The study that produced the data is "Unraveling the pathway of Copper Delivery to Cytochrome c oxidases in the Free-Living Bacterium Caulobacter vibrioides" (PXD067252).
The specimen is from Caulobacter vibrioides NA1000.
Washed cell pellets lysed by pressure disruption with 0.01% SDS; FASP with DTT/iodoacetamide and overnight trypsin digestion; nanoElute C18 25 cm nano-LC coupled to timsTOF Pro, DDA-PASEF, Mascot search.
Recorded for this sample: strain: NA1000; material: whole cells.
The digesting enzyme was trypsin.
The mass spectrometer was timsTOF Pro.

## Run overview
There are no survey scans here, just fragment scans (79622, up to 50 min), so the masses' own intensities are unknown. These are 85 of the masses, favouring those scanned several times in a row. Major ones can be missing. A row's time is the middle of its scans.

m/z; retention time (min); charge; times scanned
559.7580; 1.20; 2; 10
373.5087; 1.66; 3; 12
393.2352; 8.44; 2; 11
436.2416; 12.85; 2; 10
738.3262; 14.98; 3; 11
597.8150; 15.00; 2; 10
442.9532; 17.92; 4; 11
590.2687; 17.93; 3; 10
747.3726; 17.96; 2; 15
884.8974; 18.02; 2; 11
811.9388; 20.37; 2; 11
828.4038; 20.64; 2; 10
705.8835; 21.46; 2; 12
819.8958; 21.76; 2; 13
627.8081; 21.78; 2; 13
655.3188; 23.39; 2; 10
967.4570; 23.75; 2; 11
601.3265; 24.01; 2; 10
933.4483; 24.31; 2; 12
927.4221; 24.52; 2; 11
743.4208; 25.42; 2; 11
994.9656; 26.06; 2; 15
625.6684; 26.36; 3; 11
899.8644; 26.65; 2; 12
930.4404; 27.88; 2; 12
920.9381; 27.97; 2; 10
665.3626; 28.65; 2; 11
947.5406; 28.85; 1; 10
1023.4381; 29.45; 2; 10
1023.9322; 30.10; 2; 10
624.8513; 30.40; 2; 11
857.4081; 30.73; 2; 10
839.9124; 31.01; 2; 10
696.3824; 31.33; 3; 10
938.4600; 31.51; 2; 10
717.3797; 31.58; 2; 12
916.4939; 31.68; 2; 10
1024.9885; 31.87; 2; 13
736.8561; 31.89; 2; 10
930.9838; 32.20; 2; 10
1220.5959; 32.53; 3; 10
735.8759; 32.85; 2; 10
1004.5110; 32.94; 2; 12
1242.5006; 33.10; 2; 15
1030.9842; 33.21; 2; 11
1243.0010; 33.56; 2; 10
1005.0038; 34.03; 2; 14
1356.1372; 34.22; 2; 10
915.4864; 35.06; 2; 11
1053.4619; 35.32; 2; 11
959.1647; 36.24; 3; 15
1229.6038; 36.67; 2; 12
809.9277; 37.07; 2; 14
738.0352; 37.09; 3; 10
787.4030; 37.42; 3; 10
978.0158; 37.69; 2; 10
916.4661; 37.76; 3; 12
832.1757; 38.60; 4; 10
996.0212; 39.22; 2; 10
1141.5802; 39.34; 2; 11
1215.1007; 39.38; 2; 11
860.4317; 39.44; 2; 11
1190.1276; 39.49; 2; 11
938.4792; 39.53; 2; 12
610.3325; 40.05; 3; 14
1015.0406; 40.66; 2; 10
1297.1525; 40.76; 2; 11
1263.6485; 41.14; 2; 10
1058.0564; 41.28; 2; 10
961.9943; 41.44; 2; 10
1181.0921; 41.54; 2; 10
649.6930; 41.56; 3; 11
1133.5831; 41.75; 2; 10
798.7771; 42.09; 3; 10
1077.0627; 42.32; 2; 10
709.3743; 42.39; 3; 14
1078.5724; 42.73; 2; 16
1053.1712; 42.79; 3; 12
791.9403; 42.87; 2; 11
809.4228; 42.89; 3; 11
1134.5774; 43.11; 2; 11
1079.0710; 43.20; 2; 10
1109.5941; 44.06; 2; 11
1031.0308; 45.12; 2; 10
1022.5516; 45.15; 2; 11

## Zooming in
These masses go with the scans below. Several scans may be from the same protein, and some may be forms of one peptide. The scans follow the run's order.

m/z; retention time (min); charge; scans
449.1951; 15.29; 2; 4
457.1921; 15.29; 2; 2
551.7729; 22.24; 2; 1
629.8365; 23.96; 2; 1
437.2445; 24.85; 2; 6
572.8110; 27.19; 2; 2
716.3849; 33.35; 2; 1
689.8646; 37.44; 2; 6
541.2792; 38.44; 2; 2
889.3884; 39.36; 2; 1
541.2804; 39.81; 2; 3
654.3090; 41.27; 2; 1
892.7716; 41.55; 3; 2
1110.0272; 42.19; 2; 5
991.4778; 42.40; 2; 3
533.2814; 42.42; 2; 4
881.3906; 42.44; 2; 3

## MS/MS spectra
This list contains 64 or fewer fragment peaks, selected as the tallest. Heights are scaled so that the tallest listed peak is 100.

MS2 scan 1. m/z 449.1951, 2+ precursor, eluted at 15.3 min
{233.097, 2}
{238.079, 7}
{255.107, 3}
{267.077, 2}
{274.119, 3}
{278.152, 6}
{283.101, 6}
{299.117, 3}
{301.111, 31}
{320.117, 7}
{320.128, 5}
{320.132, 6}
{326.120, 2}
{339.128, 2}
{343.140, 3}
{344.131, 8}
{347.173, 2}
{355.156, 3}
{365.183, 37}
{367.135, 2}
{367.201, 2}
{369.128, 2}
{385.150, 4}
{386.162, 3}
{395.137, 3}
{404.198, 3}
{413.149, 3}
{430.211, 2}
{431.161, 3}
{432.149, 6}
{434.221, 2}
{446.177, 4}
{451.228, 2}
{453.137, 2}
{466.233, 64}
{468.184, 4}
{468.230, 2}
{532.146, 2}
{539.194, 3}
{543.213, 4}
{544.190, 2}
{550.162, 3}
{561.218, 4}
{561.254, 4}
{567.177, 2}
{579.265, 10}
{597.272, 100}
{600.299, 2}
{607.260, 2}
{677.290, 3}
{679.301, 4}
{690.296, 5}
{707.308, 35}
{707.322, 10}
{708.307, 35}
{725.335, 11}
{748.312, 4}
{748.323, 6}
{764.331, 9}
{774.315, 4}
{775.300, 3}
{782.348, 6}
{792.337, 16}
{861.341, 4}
Peak labels: 278.152 y2+; 365.183 y3+; 466.233 y4+; 597.272 y5+; 725.335 y6+; 782.348 y7+; 301.111 b3+; 432.149 b4+; 347.173 y3-H2O+; 579.265 y5-H2O+; 707.322 y6-H2O+; 708.307 y6-NH3+; 764.331 y7-H2O+; 283.101 b3-H2O+; 233.097 MT internal; 320.128 MTS internal
Peptide call: DGQMTSMK [0.99]
From: Thioredoxin (CCNA_03653, A0A0H3CDN9)

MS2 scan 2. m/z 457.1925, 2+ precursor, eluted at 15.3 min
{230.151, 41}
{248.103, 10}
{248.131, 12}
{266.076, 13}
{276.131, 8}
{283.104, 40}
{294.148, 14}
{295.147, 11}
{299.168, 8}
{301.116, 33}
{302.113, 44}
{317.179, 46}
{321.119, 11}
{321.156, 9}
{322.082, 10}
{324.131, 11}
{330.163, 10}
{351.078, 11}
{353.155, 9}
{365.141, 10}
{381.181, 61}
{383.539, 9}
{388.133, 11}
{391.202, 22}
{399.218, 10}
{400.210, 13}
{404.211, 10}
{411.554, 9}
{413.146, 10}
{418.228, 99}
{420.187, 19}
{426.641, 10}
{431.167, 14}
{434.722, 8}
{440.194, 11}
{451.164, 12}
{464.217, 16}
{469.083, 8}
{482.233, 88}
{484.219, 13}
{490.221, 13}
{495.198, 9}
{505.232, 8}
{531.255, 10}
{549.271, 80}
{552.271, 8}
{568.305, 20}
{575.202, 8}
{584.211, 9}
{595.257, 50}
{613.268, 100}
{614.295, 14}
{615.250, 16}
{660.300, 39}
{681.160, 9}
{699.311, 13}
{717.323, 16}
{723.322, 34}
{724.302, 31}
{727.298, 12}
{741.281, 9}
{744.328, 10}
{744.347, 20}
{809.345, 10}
Against scan 1, this peptide measures about 15.99 Da heavier. Recurring here: that scan's b3+. Shifted by that mass: scan 1's y2+ to 294.148, y3+ to 381.181, y4+ to 482.233, y5+ to 613.268.
Peak labels: 294.148 y2+; 381.181 y3+; 482.233 y4+; 613.268 y5+; 301.116 b3+; 230.151 y2-CH4SO+; 418.228 y4-CH4SO+; 464.217 y4-H2O+; 549.271 y5-CH4SO+; 595.257 y5-H2O+; 723.322 y6-H2O+; 724.302 y6-NH3+; 283.104 b3-H2O+
Peptide call: DGQMTSM[Oxidation]K [0.99]
From: Thioredoxin (CCNA_03653, A0A0H3CDN9)

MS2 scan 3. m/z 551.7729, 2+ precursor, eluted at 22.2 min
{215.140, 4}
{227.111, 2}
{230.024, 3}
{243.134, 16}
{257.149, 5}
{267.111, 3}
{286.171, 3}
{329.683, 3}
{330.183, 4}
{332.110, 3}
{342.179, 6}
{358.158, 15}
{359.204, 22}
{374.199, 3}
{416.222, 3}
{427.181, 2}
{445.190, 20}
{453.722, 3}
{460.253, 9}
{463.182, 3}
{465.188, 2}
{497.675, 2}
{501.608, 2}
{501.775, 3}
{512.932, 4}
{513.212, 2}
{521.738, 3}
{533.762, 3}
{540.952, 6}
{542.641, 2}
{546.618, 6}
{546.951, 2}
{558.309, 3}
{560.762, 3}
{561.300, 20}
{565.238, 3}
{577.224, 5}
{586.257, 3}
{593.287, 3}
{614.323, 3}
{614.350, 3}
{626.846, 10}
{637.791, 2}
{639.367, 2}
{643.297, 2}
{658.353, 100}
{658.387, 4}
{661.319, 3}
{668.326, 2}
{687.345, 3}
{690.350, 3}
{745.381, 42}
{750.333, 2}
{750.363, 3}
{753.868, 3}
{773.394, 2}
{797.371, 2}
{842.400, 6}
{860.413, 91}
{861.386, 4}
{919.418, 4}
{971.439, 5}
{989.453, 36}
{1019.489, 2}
Peak labels: 359.204 y3+; 460.253 y4+; 561.300 y5+; 658.353 y6+; 329.683 y6++; 745.381 y7+; 860.413 y8+; 989.453 y9+; 243.134 b2+; 358.158 b3+; 445.190 b4+; 643.297 b6+; 342.179 y3-NH3+; 842.400 y8-H2O+; 971.439 y9-H2O+; 427.181 b4-H2O+; 215.140 a2+; 332.110 EDS internal
Peptide call: IEDSPTTPSR [0.99]
From: Thioredoxin (CCNA_03653, A0A0H3CDN9)

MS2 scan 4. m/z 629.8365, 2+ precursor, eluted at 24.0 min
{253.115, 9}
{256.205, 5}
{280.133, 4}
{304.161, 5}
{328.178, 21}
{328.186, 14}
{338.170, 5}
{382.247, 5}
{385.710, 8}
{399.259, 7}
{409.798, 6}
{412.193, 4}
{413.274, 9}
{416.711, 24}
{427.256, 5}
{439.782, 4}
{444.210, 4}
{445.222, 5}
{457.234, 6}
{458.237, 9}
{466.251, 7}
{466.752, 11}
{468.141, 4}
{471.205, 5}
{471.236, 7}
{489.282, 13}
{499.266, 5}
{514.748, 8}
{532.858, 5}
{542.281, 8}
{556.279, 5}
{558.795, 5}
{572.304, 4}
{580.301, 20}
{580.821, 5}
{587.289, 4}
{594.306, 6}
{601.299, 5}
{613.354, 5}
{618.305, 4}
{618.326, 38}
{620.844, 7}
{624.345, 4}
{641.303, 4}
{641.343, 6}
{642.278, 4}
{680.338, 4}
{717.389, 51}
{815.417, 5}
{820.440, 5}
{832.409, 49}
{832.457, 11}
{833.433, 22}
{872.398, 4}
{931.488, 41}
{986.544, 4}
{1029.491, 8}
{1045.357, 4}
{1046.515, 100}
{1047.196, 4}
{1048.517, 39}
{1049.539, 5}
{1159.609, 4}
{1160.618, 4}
Peak labels: none made
Peptide call: not identified

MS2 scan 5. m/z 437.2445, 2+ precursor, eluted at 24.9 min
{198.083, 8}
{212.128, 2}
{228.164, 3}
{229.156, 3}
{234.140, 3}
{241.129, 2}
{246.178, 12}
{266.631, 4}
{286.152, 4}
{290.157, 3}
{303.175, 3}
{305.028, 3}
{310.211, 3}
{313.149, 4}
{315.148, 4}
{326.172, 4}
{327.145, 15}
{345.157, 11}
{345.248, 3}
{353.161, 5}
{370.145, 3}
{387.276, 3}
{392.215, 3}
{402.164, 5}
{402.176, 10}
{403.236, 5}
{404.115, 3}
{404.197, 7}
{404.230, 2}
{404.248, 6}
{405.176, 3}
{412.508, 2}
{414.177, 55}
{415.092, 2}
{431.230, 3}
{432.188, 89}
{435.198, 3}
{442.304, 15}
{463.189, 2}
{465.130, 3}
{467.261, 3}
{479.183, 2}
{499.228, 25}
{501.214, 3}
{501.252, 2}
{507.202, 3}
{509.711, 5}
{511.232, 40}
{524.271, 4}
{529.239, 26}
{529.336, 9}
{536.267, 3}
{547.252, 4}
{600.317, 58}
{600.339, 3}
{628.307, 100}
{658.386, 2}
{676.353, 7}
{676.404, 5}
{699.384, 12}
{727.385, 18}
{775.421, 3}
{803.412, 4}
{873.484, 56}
Peak labels: none made
Peptide call: unassigned

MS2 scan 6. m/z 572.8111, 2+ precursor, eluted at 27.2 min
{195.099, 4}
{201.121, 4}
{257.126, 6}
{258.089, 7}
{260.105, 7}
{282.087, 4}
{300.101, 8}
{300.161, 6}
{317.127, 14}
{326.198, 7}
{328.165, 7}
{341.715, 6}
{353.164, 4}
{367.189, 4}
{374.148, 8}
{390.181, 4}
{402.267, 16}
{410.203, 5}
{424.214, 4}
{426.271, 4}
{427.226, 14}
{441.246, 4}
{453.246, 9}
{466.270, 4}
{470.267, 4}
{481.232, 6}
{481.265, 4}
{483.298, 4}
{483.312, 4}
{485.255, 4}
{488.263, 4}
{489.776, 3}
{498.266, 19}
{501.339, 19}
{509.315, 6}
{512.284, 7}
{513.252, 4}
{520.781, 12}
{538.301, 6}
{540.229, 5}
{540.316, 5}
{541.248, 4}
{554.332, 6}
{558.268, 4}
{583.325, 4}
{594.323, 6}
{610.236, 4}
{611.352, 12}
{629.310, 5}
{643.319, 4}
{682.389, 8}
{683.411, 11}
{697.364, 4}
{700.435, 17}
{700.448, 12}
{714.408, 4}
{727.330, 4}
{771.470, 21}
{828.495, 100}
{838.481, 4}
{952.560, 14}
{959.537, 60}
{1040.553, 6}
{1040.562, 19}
Peak labels: 402.267 y4+; 501.339 y5+; 700.435 y7+; 771.470 y8+; 828.495 y9+; 959.537 y10+; 317.127 b3+; 374.148 b4+; 201.121 y2-NH3+; 683.411 y7-NH3+; 300.101 b3-NH3+; 257.126 GAQ internal; 260.105 AMG internal
Peptide call: NAMGAQAVALAK [0.99]
From: propionyl-CoA carboxylase (CCNA_02261, A0A0H3CA85)

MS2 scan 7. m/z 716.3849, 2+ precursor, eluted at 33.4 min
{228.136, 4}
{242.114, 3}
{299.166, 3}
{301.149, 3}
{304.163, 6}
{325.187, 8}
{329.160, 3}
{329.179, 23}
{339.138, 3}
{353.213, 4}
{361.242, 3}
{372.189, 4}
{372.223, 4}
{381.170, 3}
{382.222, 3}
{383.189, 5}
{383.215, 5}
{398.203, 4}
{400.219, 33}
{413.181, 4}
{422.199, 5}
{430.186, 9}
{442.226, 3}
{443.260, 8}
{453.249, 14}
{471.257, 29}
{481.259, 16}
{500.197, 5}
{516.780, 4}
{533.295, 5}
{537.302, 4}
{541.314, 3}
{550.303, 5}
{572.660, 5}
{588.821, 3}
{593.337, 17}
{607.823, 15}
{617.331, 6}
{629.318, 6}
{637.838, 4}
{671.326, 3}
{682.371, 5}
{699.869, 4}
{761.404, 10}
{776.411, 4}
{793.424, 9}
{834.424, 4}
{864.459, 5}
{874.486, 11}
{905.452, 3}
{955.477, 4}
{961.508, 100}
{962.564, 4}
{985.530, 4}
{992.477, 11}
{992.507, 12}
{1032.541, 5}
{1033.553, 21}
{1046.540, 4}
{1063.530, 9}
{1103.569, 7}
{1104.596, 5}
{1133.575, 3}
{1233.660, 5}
Peak labels: 593.337 y5+; 793.424 y7+; 864.459 y8+; 961.508 y9+; 481.259 y9++; 1032.541 y10+; 516.780 y10++; 1103.569 y11+; 329.179 b3+; 400.219 b4+; 471.257 b5+; 372.223 y3-NH3+; 607.823 y12-NH3++; 383.189 b4-NH3+; 453.249 b5-H2O+; 550.303 b6-H2O+; 443.260 a5+; 228.136 VQ internal
Peptide call: TVQAAPAAEGFTIR [0.90]
From: propionyl-CoA carboxylase (CCNA_02261, A0A0H3CA85)

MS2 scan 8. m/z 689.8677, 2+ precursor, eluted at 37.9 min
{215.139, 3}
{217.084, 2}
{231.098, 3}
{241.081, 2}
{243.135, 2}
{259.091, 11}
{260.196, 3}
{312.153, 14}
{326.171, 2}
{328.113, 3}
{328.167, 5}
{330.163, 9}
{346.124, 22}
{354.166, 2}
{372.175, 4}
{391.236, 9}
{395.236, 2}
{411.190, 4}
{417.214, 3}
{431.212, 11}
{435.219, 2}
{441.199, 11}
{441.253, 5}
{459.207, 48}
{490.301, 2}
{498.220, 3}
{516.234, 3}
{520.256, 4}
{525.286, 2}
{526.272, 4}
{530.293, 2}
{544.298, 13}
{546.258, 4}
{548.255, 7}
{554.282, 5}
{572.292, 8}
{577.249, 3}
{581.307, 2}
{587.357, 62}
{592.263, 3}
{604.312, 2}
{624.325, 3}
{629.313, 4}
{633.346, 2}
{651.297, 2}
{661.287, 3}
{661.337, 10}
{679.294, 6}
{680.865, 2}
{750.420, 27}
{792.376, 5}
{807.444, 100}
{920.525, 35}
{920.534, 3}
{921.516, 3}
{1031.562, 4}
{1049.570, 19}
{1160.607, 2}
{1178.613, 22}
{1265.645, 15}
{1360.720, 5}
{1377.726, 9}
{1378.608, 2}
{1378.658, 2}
Peak labels: 260.196 y2+; 391.236 y3+; 490.301 y4+; 587.357 y5+; 750.420 y6+; 807.444 y7+; 920.525 y8+; 1049.570 y9+; 525.286 y9++; 1178.613 y10+; 1265.645 y11+; 330.163 b3+; 459.207 b4+; 572.292 b5+; 629.313 b6+; 792.376 b7+; 1031.562 y9-H2O+; 1160.607 y10-H2O+; 624.325 y11-H2O++; 312.153 b3-H2O+; 441.199 b4-H2O+; 554.282 b5-H2O+; 431.212 a4+; 544.298 a5+; 680.865 p-H2O++; 215.139 EI-CO internal; 217.084 SE internal; 231.098 EE-CO internal; 241.081 EE-H2O internal; 243.135 EI internal; 259.091 EE internal; 328.113 SEE-H2O internal; 328.167 PVM internal; 346.124 SEE internal; 354.166 EEI-H2O internal; 372.175 EEI internal; 417.214 GYPV internal; 441.253 PVMI internal
Peptide call: ISEEIGYPVMIK [0.99]
From: propionyl-CoA carboxylase (CCNA_02261, A0A0H3CA85)

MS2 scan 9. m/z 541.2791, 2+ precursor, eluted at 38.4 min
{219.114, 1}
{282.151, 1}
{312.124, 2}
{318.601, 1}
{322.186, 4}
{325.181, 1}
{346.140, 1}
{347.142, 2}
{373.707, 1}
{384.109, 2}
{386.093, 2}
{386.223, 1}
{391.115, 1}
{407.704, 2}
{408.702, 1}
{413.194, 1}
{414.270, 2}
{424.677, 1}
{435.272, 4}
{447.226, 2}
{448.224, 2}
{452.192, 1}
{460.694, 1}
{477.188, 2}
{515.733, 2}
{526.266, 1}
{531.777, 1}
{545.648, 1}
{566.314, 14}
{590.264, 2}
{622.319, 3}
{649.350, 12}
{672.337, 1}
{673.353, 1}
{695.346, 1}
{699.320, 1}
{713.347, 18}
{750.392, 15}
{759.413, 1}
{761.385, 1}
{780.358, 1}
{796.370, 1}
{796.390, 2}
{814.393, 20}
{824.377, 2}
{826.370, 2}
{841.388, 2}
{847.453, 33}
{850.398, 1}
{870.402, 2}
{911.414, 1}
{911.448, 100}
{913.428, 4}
Peak labels: 322.186 y2+; 435.272 y3+; 566.314 y4+; 713.347 y5+; 814.393 y6+; 407.704 y6++; 911.448 y7+; 649.350 y5-CH4SO+; 750.392 y6-CH4SO+; 796.390 y6-H2O+; 847.453 y7-CH4SO+; 447.226 y7-H2O++; 346.140 PTM[Oxidation] internal; 590.264 PTM[Oxidation]ML internal
Peptide call: GIPTM[Oxidation]MLFR [0.95]
From: Thioredoxin (CCNA_03653, A0A0H3CDN9)

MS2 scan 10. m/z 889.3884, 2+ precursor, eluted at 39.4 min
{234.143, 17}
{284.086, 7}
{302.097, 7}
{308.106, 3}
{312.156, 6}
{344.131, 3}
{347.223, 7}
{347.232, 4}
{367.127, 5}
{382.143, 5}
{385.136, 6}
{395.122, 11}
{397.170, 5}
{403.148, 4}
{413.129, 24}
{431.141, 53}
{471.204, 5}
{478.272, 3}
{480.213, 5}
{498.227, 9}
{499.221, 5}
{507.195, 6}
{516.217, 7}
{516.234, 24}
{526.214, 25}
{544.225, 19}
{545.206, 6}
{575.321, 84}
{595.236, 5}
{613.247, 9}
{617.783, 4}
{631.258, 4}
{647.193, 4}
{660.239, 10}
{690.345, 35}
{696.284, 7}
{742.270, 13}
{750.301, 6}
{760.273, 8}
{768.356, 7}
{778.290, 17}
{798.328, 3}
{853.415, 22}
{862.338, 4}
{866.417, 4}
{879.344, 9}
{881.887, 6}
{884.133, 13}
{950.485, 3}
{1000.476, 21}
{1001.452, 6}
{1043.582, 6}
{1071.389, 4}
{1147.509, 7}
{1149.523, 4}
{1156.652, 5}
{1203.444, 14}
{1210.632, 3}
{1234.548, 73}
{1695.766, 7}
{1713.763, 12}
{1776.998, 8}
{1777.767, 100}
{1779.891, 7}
Peak labels: 234.143 y2+; 347.232 y3+; 478.272 y4+; 575.321 y5+; 690.345 y6+; 853.415 y7+; 1000.476 y8+; 1147.509 y9+; 1234.548 y10+; 617.783 y10++; 302.097 b3+; 431.141 b4+; 544.225 b5+; 631.258 b6+; 778.290 b7+; 1203.444 b10+; 284.086 b3-H2O+; 413.129 b4-H2O+; 526.214 b5-H2O+; 613.247 b6-H2O+; 760.273 b7-H2O+; 403.148 a4+; 750.301 a7+; 1777.767 p+; 382.143 SM[Oxidation]F internal; 545.206 SM[Oxidation]FY internal
Peptide call: EGDEISM[Oxidation]FYDPMISK [0.99]
From: propionyl-CoA carboxylase (CCNA_02261, A0A0H3CA85)

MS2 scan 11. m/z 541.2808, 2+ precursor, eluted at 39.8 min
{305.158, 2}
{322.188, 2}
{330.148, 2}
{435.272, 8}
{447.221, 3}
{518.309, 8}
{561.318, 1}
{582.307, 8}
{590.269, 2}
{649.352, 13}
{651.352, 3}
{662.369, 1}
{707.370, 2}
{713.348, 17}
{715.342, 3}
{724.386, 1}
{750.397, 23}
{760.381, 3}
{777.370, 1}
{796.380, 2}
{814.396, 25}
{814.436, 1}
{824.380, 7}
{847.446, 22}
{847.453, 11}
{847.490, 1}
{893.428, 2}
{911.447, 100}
Same precursor as scan 9. A modification may sit on another residue here, which would move the fragments between the two sites. Recurring here: scan 9's y2+, y3+, y5+, y6+ and y7+.
Peak labels: 322.188 y2+; 435.272 y3+; 582.307 y4+; 713.348 y5+; 814.396 y6+; 911.447 y7+; 760.381 b7+; 305.158 y2-NH3+; 518.309 y4-CH4SO+; 649.352 y5-CH4SO+; 750.397 y6-CH4SO+; 796.380 y6-H2O+; 847.453 y7-CH4SO+; 447.221 y7-H2O++; 330.148 PTM internal; 590.269 PTMM[Oxidation]L internal
Peptide call: GIPTMM[Oxidation]LFR [0.98]
From: Thioredoxin (CCNA_03653, A0A0H3CDN9)

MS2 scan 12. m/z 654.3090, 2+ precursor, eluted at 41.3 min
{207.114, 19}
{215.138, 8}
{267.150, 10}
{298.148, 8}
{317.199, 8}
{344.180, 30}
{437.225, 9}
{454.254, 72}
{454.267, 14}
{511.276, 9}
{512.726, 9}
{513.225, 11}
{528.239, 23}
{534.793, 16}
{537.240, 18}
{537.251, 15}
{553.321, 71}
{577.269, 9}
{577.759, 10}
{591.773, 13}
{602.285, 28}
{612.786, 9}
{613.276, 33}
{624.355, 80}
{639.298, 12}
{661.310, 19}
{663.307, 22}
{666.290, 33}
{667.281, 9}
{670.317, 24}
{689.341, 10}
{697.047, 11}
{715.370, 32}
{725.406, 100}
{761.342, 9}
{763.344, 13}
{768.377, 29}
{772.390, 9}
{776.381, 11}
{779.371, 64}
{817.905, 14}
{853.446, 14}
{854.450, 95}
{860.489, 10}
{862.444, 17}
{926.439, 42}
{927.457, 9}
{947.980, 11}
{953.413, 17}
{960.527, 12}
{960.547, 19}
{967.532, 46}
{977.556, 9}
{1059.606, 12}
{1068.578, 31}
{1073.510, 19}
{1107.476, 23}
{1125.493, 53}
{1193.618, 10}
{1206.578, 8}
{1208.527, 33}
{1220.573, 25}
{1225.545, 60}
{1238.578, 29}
Peak labels: 537.240 y4+; 666.290 y5+; 779.371 y6+; 926.439 y7+; 1073.510 y8+; 537.251 y8++; 1220.573 y9+; 715.370 y6-CH4SO+; 862.444 y7-CH4SO+; 602.285 y9-NH3++; 207.114 a2+
Peptide call: SFFFLEM[Oxidation]NTR [0.99]
From: propionyl-CoA carboxylase (CCNA_02261, A0A0H3CA85)

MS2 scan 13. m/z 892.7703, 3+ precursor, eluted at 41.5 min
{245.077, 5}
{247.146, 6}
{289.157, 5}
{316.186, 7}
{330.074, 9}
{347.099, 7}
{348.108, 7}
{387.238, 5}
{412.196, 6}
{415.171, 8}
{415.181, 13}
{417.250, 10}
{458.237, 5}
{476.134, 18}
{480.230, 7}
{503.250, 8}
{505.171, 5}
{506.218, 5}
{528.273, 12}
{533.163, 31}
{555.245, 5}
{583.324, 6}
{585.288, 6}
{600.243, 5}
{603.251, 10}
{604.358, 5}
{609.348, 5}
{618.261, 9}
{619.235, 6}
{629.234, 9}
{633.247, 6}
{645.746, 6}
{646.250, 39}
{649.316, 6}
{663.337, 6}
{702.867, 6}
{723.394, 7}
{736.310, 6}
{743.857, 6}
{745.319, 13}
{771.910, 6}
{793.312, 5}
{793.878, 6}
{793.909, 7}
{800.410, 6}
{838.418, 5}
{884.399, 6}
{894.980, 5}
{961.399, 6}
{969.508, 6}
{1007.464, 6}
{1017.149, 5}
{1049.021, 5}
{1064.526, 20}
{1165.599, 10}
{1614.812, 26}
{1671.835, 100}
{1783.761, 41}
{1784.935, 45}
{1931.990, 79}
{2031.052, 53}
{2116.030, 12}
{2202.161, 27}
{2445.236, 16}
Peak labels: 604.358 y5+; 1614.812 y16+; 1671.835 y17+; 1784.935 y18+; 1931.990 y19+; 2031.052 y20+; 1165.599 y23++; 2445.236 y24+; 347.099 b3+; 533.163 b5+; 646.250 b6+; 745.319 b7+; 505.171 a5+; 245.077 DE internal; 415.181 DEGI internal; 417.250 GIVF internal
Peptide call: C[Carbamidomethyl]ADEGIVFIGPNPGAISAMGDKIESK [0.90]
From: propionyl-CoA carboxylase (CCNA_02261, A0A0H3CA85)

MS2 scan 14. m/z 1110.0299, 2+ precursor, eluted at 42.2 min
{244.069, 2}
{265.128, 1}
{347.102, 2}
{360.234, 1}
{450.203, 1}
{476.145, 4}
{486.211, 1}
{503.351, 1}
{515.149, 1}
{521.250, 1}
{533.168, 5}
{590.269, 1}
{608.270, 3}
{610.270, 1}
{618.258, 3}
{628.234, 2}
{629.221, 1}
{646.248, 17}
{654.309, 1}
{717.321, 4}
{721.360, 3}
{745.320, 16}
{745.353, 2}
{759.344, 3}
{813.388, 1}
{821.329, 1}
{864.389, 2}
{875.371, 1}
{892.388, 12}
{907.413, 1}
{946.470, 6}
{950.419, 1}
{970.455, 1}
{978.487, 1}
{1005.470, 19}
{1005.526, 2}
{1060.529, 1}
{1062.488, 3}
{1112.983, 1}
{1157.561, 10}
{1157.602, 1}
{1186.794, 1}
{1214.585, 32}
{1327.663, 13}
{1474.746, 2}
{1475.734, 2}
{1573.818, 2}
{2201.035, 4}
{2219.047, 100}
Against scan 13, this peptide measures about 457.24 Da lighter. Shared peaks include scan 13's b3+, b5+, b6+ and b7+. Moved by the same mass: that scan's y16+ to 1157.561 (y12+ here), y17+ to 1214.585 (y13+ here), y18+ to 1327.663 (y14+ here), y19+ to 1474.746 (y15+ here), y20+ to 1573.818 (y16+ here).
Peak labels: 450.203 y4+; 608.270 y6+; 721.360 y7+; 946.470 y10+; 1157.561 y12+; 1214.585 y13+; 1327.663 y14+; 1474.746 y15+; 1573.818 y16+; 347.102 b3+; 476.145 b4+; 533.168 b5+; 646.248 b6+; 745.320 b7+; 892.388 b8+; 1005.470 b9+; 1062.488 b10+; 590.269 y6-H2O+; 515.149 b5-H2O+; 628.234 b6-H2O+; 618.258 a6+; 717.321 a7+; 864.389 a8+; 2219.047 p+
Peptide call: C[Carbamidomethyl]ADEGIVFIGPNPGAISAMGDK [0.99]
From: propionyl-CoA carboxylase (CCNA_02261, A0A0H3CA85)

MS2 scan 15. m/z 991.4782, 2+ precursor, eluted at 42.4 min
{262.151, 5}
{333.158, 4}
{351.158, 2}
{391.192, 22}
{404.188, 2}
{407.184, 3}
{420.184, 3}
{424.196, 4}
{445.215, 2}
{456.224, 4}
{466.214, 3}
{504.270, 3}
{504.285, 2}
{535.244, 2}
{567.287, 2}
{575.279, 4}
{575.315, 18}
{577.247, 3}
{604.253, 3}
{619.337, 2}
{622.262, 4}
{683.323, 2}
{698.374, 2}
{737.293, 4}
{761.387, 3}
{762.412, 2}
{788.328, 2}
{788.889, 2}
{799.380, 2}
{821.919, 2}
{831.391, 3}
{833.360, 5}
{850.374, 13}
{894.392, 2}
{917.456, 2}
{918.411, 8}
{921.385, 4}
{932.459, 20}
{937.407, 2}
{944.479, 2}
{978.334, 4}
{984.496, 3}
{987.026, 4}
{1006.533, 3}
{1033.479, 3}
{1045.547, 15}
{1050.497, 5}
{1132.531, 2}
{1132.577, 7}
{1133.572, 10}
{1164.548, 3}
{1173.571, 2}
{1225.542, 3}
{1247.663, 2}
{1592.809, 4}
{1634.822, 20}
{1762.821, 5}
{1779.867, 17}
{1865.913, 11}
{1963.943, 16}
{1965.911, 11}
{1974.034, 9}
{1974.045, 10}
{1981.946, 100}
Peak labels: 262.151 y2+; 391.192 y3+; 504.285 y4+; 575.315 y5+; 761.387 y6+; 932.459 y8+; 1045.547 y9+; 1132.577 y10+; 1779.867 y16+; 535.244 b5+; 622.262 b6+; 737.293 b7+; 850.374 b8+; 937.407 b9+; 1050.497 b10+; 1164.548 b11+; 1762.821 y16-NH3+; 917.456 y17-NH3++; 604.253 b6-H2O+; 833.360 b8-NH3+; 1033.479 b10-NH3+; 1981.946 p+; 333.158 FGQ internal; 1133.572 y10+ iso1
Peptide call: MAFGQSDLSINGWAIESR [0.99]
From: propionyl-CoA carboxylase (CCNA_02261, A0A0H3CA85)

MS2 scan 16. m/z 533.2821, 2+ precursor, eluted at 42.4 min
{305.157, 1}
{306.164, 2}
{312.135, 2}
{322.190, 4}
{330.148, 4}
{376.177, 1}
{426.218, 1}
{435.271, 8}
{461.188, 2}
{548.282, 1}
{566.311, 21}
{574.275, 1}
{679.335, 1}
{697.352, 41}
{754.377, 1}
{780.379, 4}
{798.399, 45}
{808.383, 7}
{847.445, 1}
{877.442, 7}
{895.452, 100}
Relative to scan 9, the neutral mass is about 15.99 Da lighter. Recurring here: scan 9's y2+, y3+ and y4+. Shifted by that mass: scan 9's y5+ to 697.352, y6+ to 798.399, y7+ to 895.452.
Peak labels: 322.190 y2+; 435.271 y3+; 566.311 y4+; 697.352 y5+; 798.399 y6+; 895.452 y7+; 305.157 y2-NH3+; 877.442 y7-H2O+; 312.135 PTM-H2O internal; 330.148 PTM internal; 461.188 PTMM internal; 574.275 PTMML internal
Peptide call: GIPTMMLFR [0.99]
From: Thioredoxin (CCNA_03653, A0A0H3CDN9)

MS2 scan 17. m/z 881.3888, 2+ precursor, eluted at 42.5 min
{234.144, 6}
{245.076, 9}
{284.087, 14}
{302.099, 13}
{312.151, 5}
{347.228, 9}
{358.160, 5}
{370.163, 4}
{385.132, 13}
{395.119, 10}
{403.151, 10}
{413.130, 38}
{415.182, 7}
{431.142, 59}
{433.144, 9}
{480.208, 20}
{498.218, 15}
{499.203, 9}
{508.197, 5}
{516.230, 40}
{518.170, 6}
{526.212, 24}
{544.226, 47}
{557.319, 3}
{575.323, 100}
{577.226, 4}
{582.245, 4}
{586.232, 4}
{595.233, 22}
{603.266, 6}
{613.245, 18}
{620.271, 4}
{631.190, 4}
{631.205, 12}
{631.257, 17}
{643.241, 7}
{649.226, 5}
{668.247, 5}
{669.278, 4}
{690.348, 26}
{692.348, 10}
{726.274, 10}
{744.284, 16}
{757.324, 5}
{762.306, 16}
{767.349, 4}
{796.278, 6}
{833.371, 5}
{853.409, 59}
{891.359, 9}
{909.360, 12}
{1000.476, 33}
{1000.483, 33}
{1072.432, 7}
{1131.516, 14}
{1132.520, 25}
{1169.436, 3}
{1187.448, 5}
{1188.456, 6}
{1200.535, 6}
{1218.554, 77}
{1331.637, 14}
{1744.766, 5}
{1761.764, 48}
Relative to scan 10, the neutral mass is about 16.00 Da lighter. The peaks in common include scan 10's b5+, b6+, y2+, y3+, y5+, y6+, y7+ and y8+. Moved by the same mass: scan 10's b7+ to 762.306, b10+ to 1187.448, y9+ to 1131.516, y10+ to 1218.554.
Peak labels: 234.144 y2+; 347.228 y3+; 575.323 y5+; 690.348 y6+; 853.409 y7+; 1000.483 y8+; 1131.516 y9+; 1218.554 y10+; 1331.637 y11+; 302.099 b3+; 431.142 b4+; 544.226 b5+; 631.257 b6+; 762.306 b7+; 909.360 b8+; 1072.432 b9+; 1187.448 b10+; 557.319 y5-H2O+; 1200.535 y10-H2O+; 284.087 b3-H2O+; 413.130 b4-H2O+; 526.212 b5-H2O+; 613.245 b6-H2O+; 744.284 b7-H2O+; 891.359 b8-H2O+; 1169.436 b10-H2O+; 516.230 a5+; 603.266 a6+; 1761.764 p+; 245.076 DE internal; 358.160 DEI internal; 415.182 GDEI internal; 1188.456 b10+ iso1
Peptide call: EGDEISMFYDPMISK [0.99]
From: propionyl-CoA carboxylase (CCNA_02261, A0A0H3CA85)

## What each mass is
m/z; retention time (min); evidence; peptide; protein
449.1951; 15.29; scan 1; DGQMTSMK; Thioredoxin (A0A0H3CDN9)
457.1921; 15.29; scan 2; DGQMTSM[Oxidation]K; Thioredoxin (A0A0H3CDN9)
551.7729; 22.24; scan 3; IEDSPTTPSR; Thioredoxin (A0A0H3CDN9)
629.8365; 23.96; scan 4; unlabelled; -
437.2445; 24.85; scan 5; unlabelled; -
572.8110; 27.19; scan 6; NAMGAQAVALAK; propionyl-CoA carboxylase (A0A0H3CA85)
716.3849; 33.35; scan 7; TVQAAPAAEGFTIR; propionyl-CoA carboxylase (A0A0H3CA85)
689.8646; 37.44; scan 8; ISEEIGYPVMIK; propionyl-CoA carboxylase (A0A0H3CA85)
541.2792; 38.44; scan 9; GIPTM[Oxidation]MLFR; Thioredoxin (A0A0H3CDN9)
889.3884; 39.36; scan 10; EGDEISM[Oxidation]FYDPMISK; propionyl-CoA carboxylase (A0A0H3CA85)
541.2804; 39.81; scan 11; GIPTMM[Oxidation]LFR; Thioredoxin (A0A0H3CDN9)
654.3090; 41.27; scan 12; SFFFLEM[Oxidation]NTR; propionyl-CoA carboxylase (A0A0H3CA85)
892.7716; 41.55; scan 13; C[Carbamidomethyl]ADEGIVFIGPNPGAISAMGDKIESK; propionyl-CoA carboxylase (A0A0H3CA85)
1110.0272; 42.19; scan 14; C[Carbamidomethyl]ADEGIVFIGPNPGAISAMGDK; propionyl-CoA carboxylase (A0A0H3CA85)
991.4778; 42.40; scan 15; MAFGQSDLSINGWAIESR; propionyl-CoA carboxylase (A0A0H3CA85)
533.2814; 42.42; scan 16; GIPTMMLFR; Thioredoxin (A0A0H3CDN9)
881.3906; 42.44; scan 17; EGDEISMFYDPMISK; propionyl-CoA carboxylase (A0A0H3CA85)

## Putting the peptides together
- Scans 1, 2, 3, 9, 11 and 16: 3 peptides of Thioredoxin (CCNA_03653, A0A0H3CDN9). These scans cover residues 59-68 and 73-89 of its 110 residues.
- Scans 6, 7, 8, 10, 12, 13, 14, 15 and 17: 8 peptides of propionyl-CoA carboxylase (CCNA_02261, A0A0H3CA85). These scans cover residues 95-120, 147-158, 253-264, 283-292, 321-338, 383-397 and 556-569 of its 669 residues.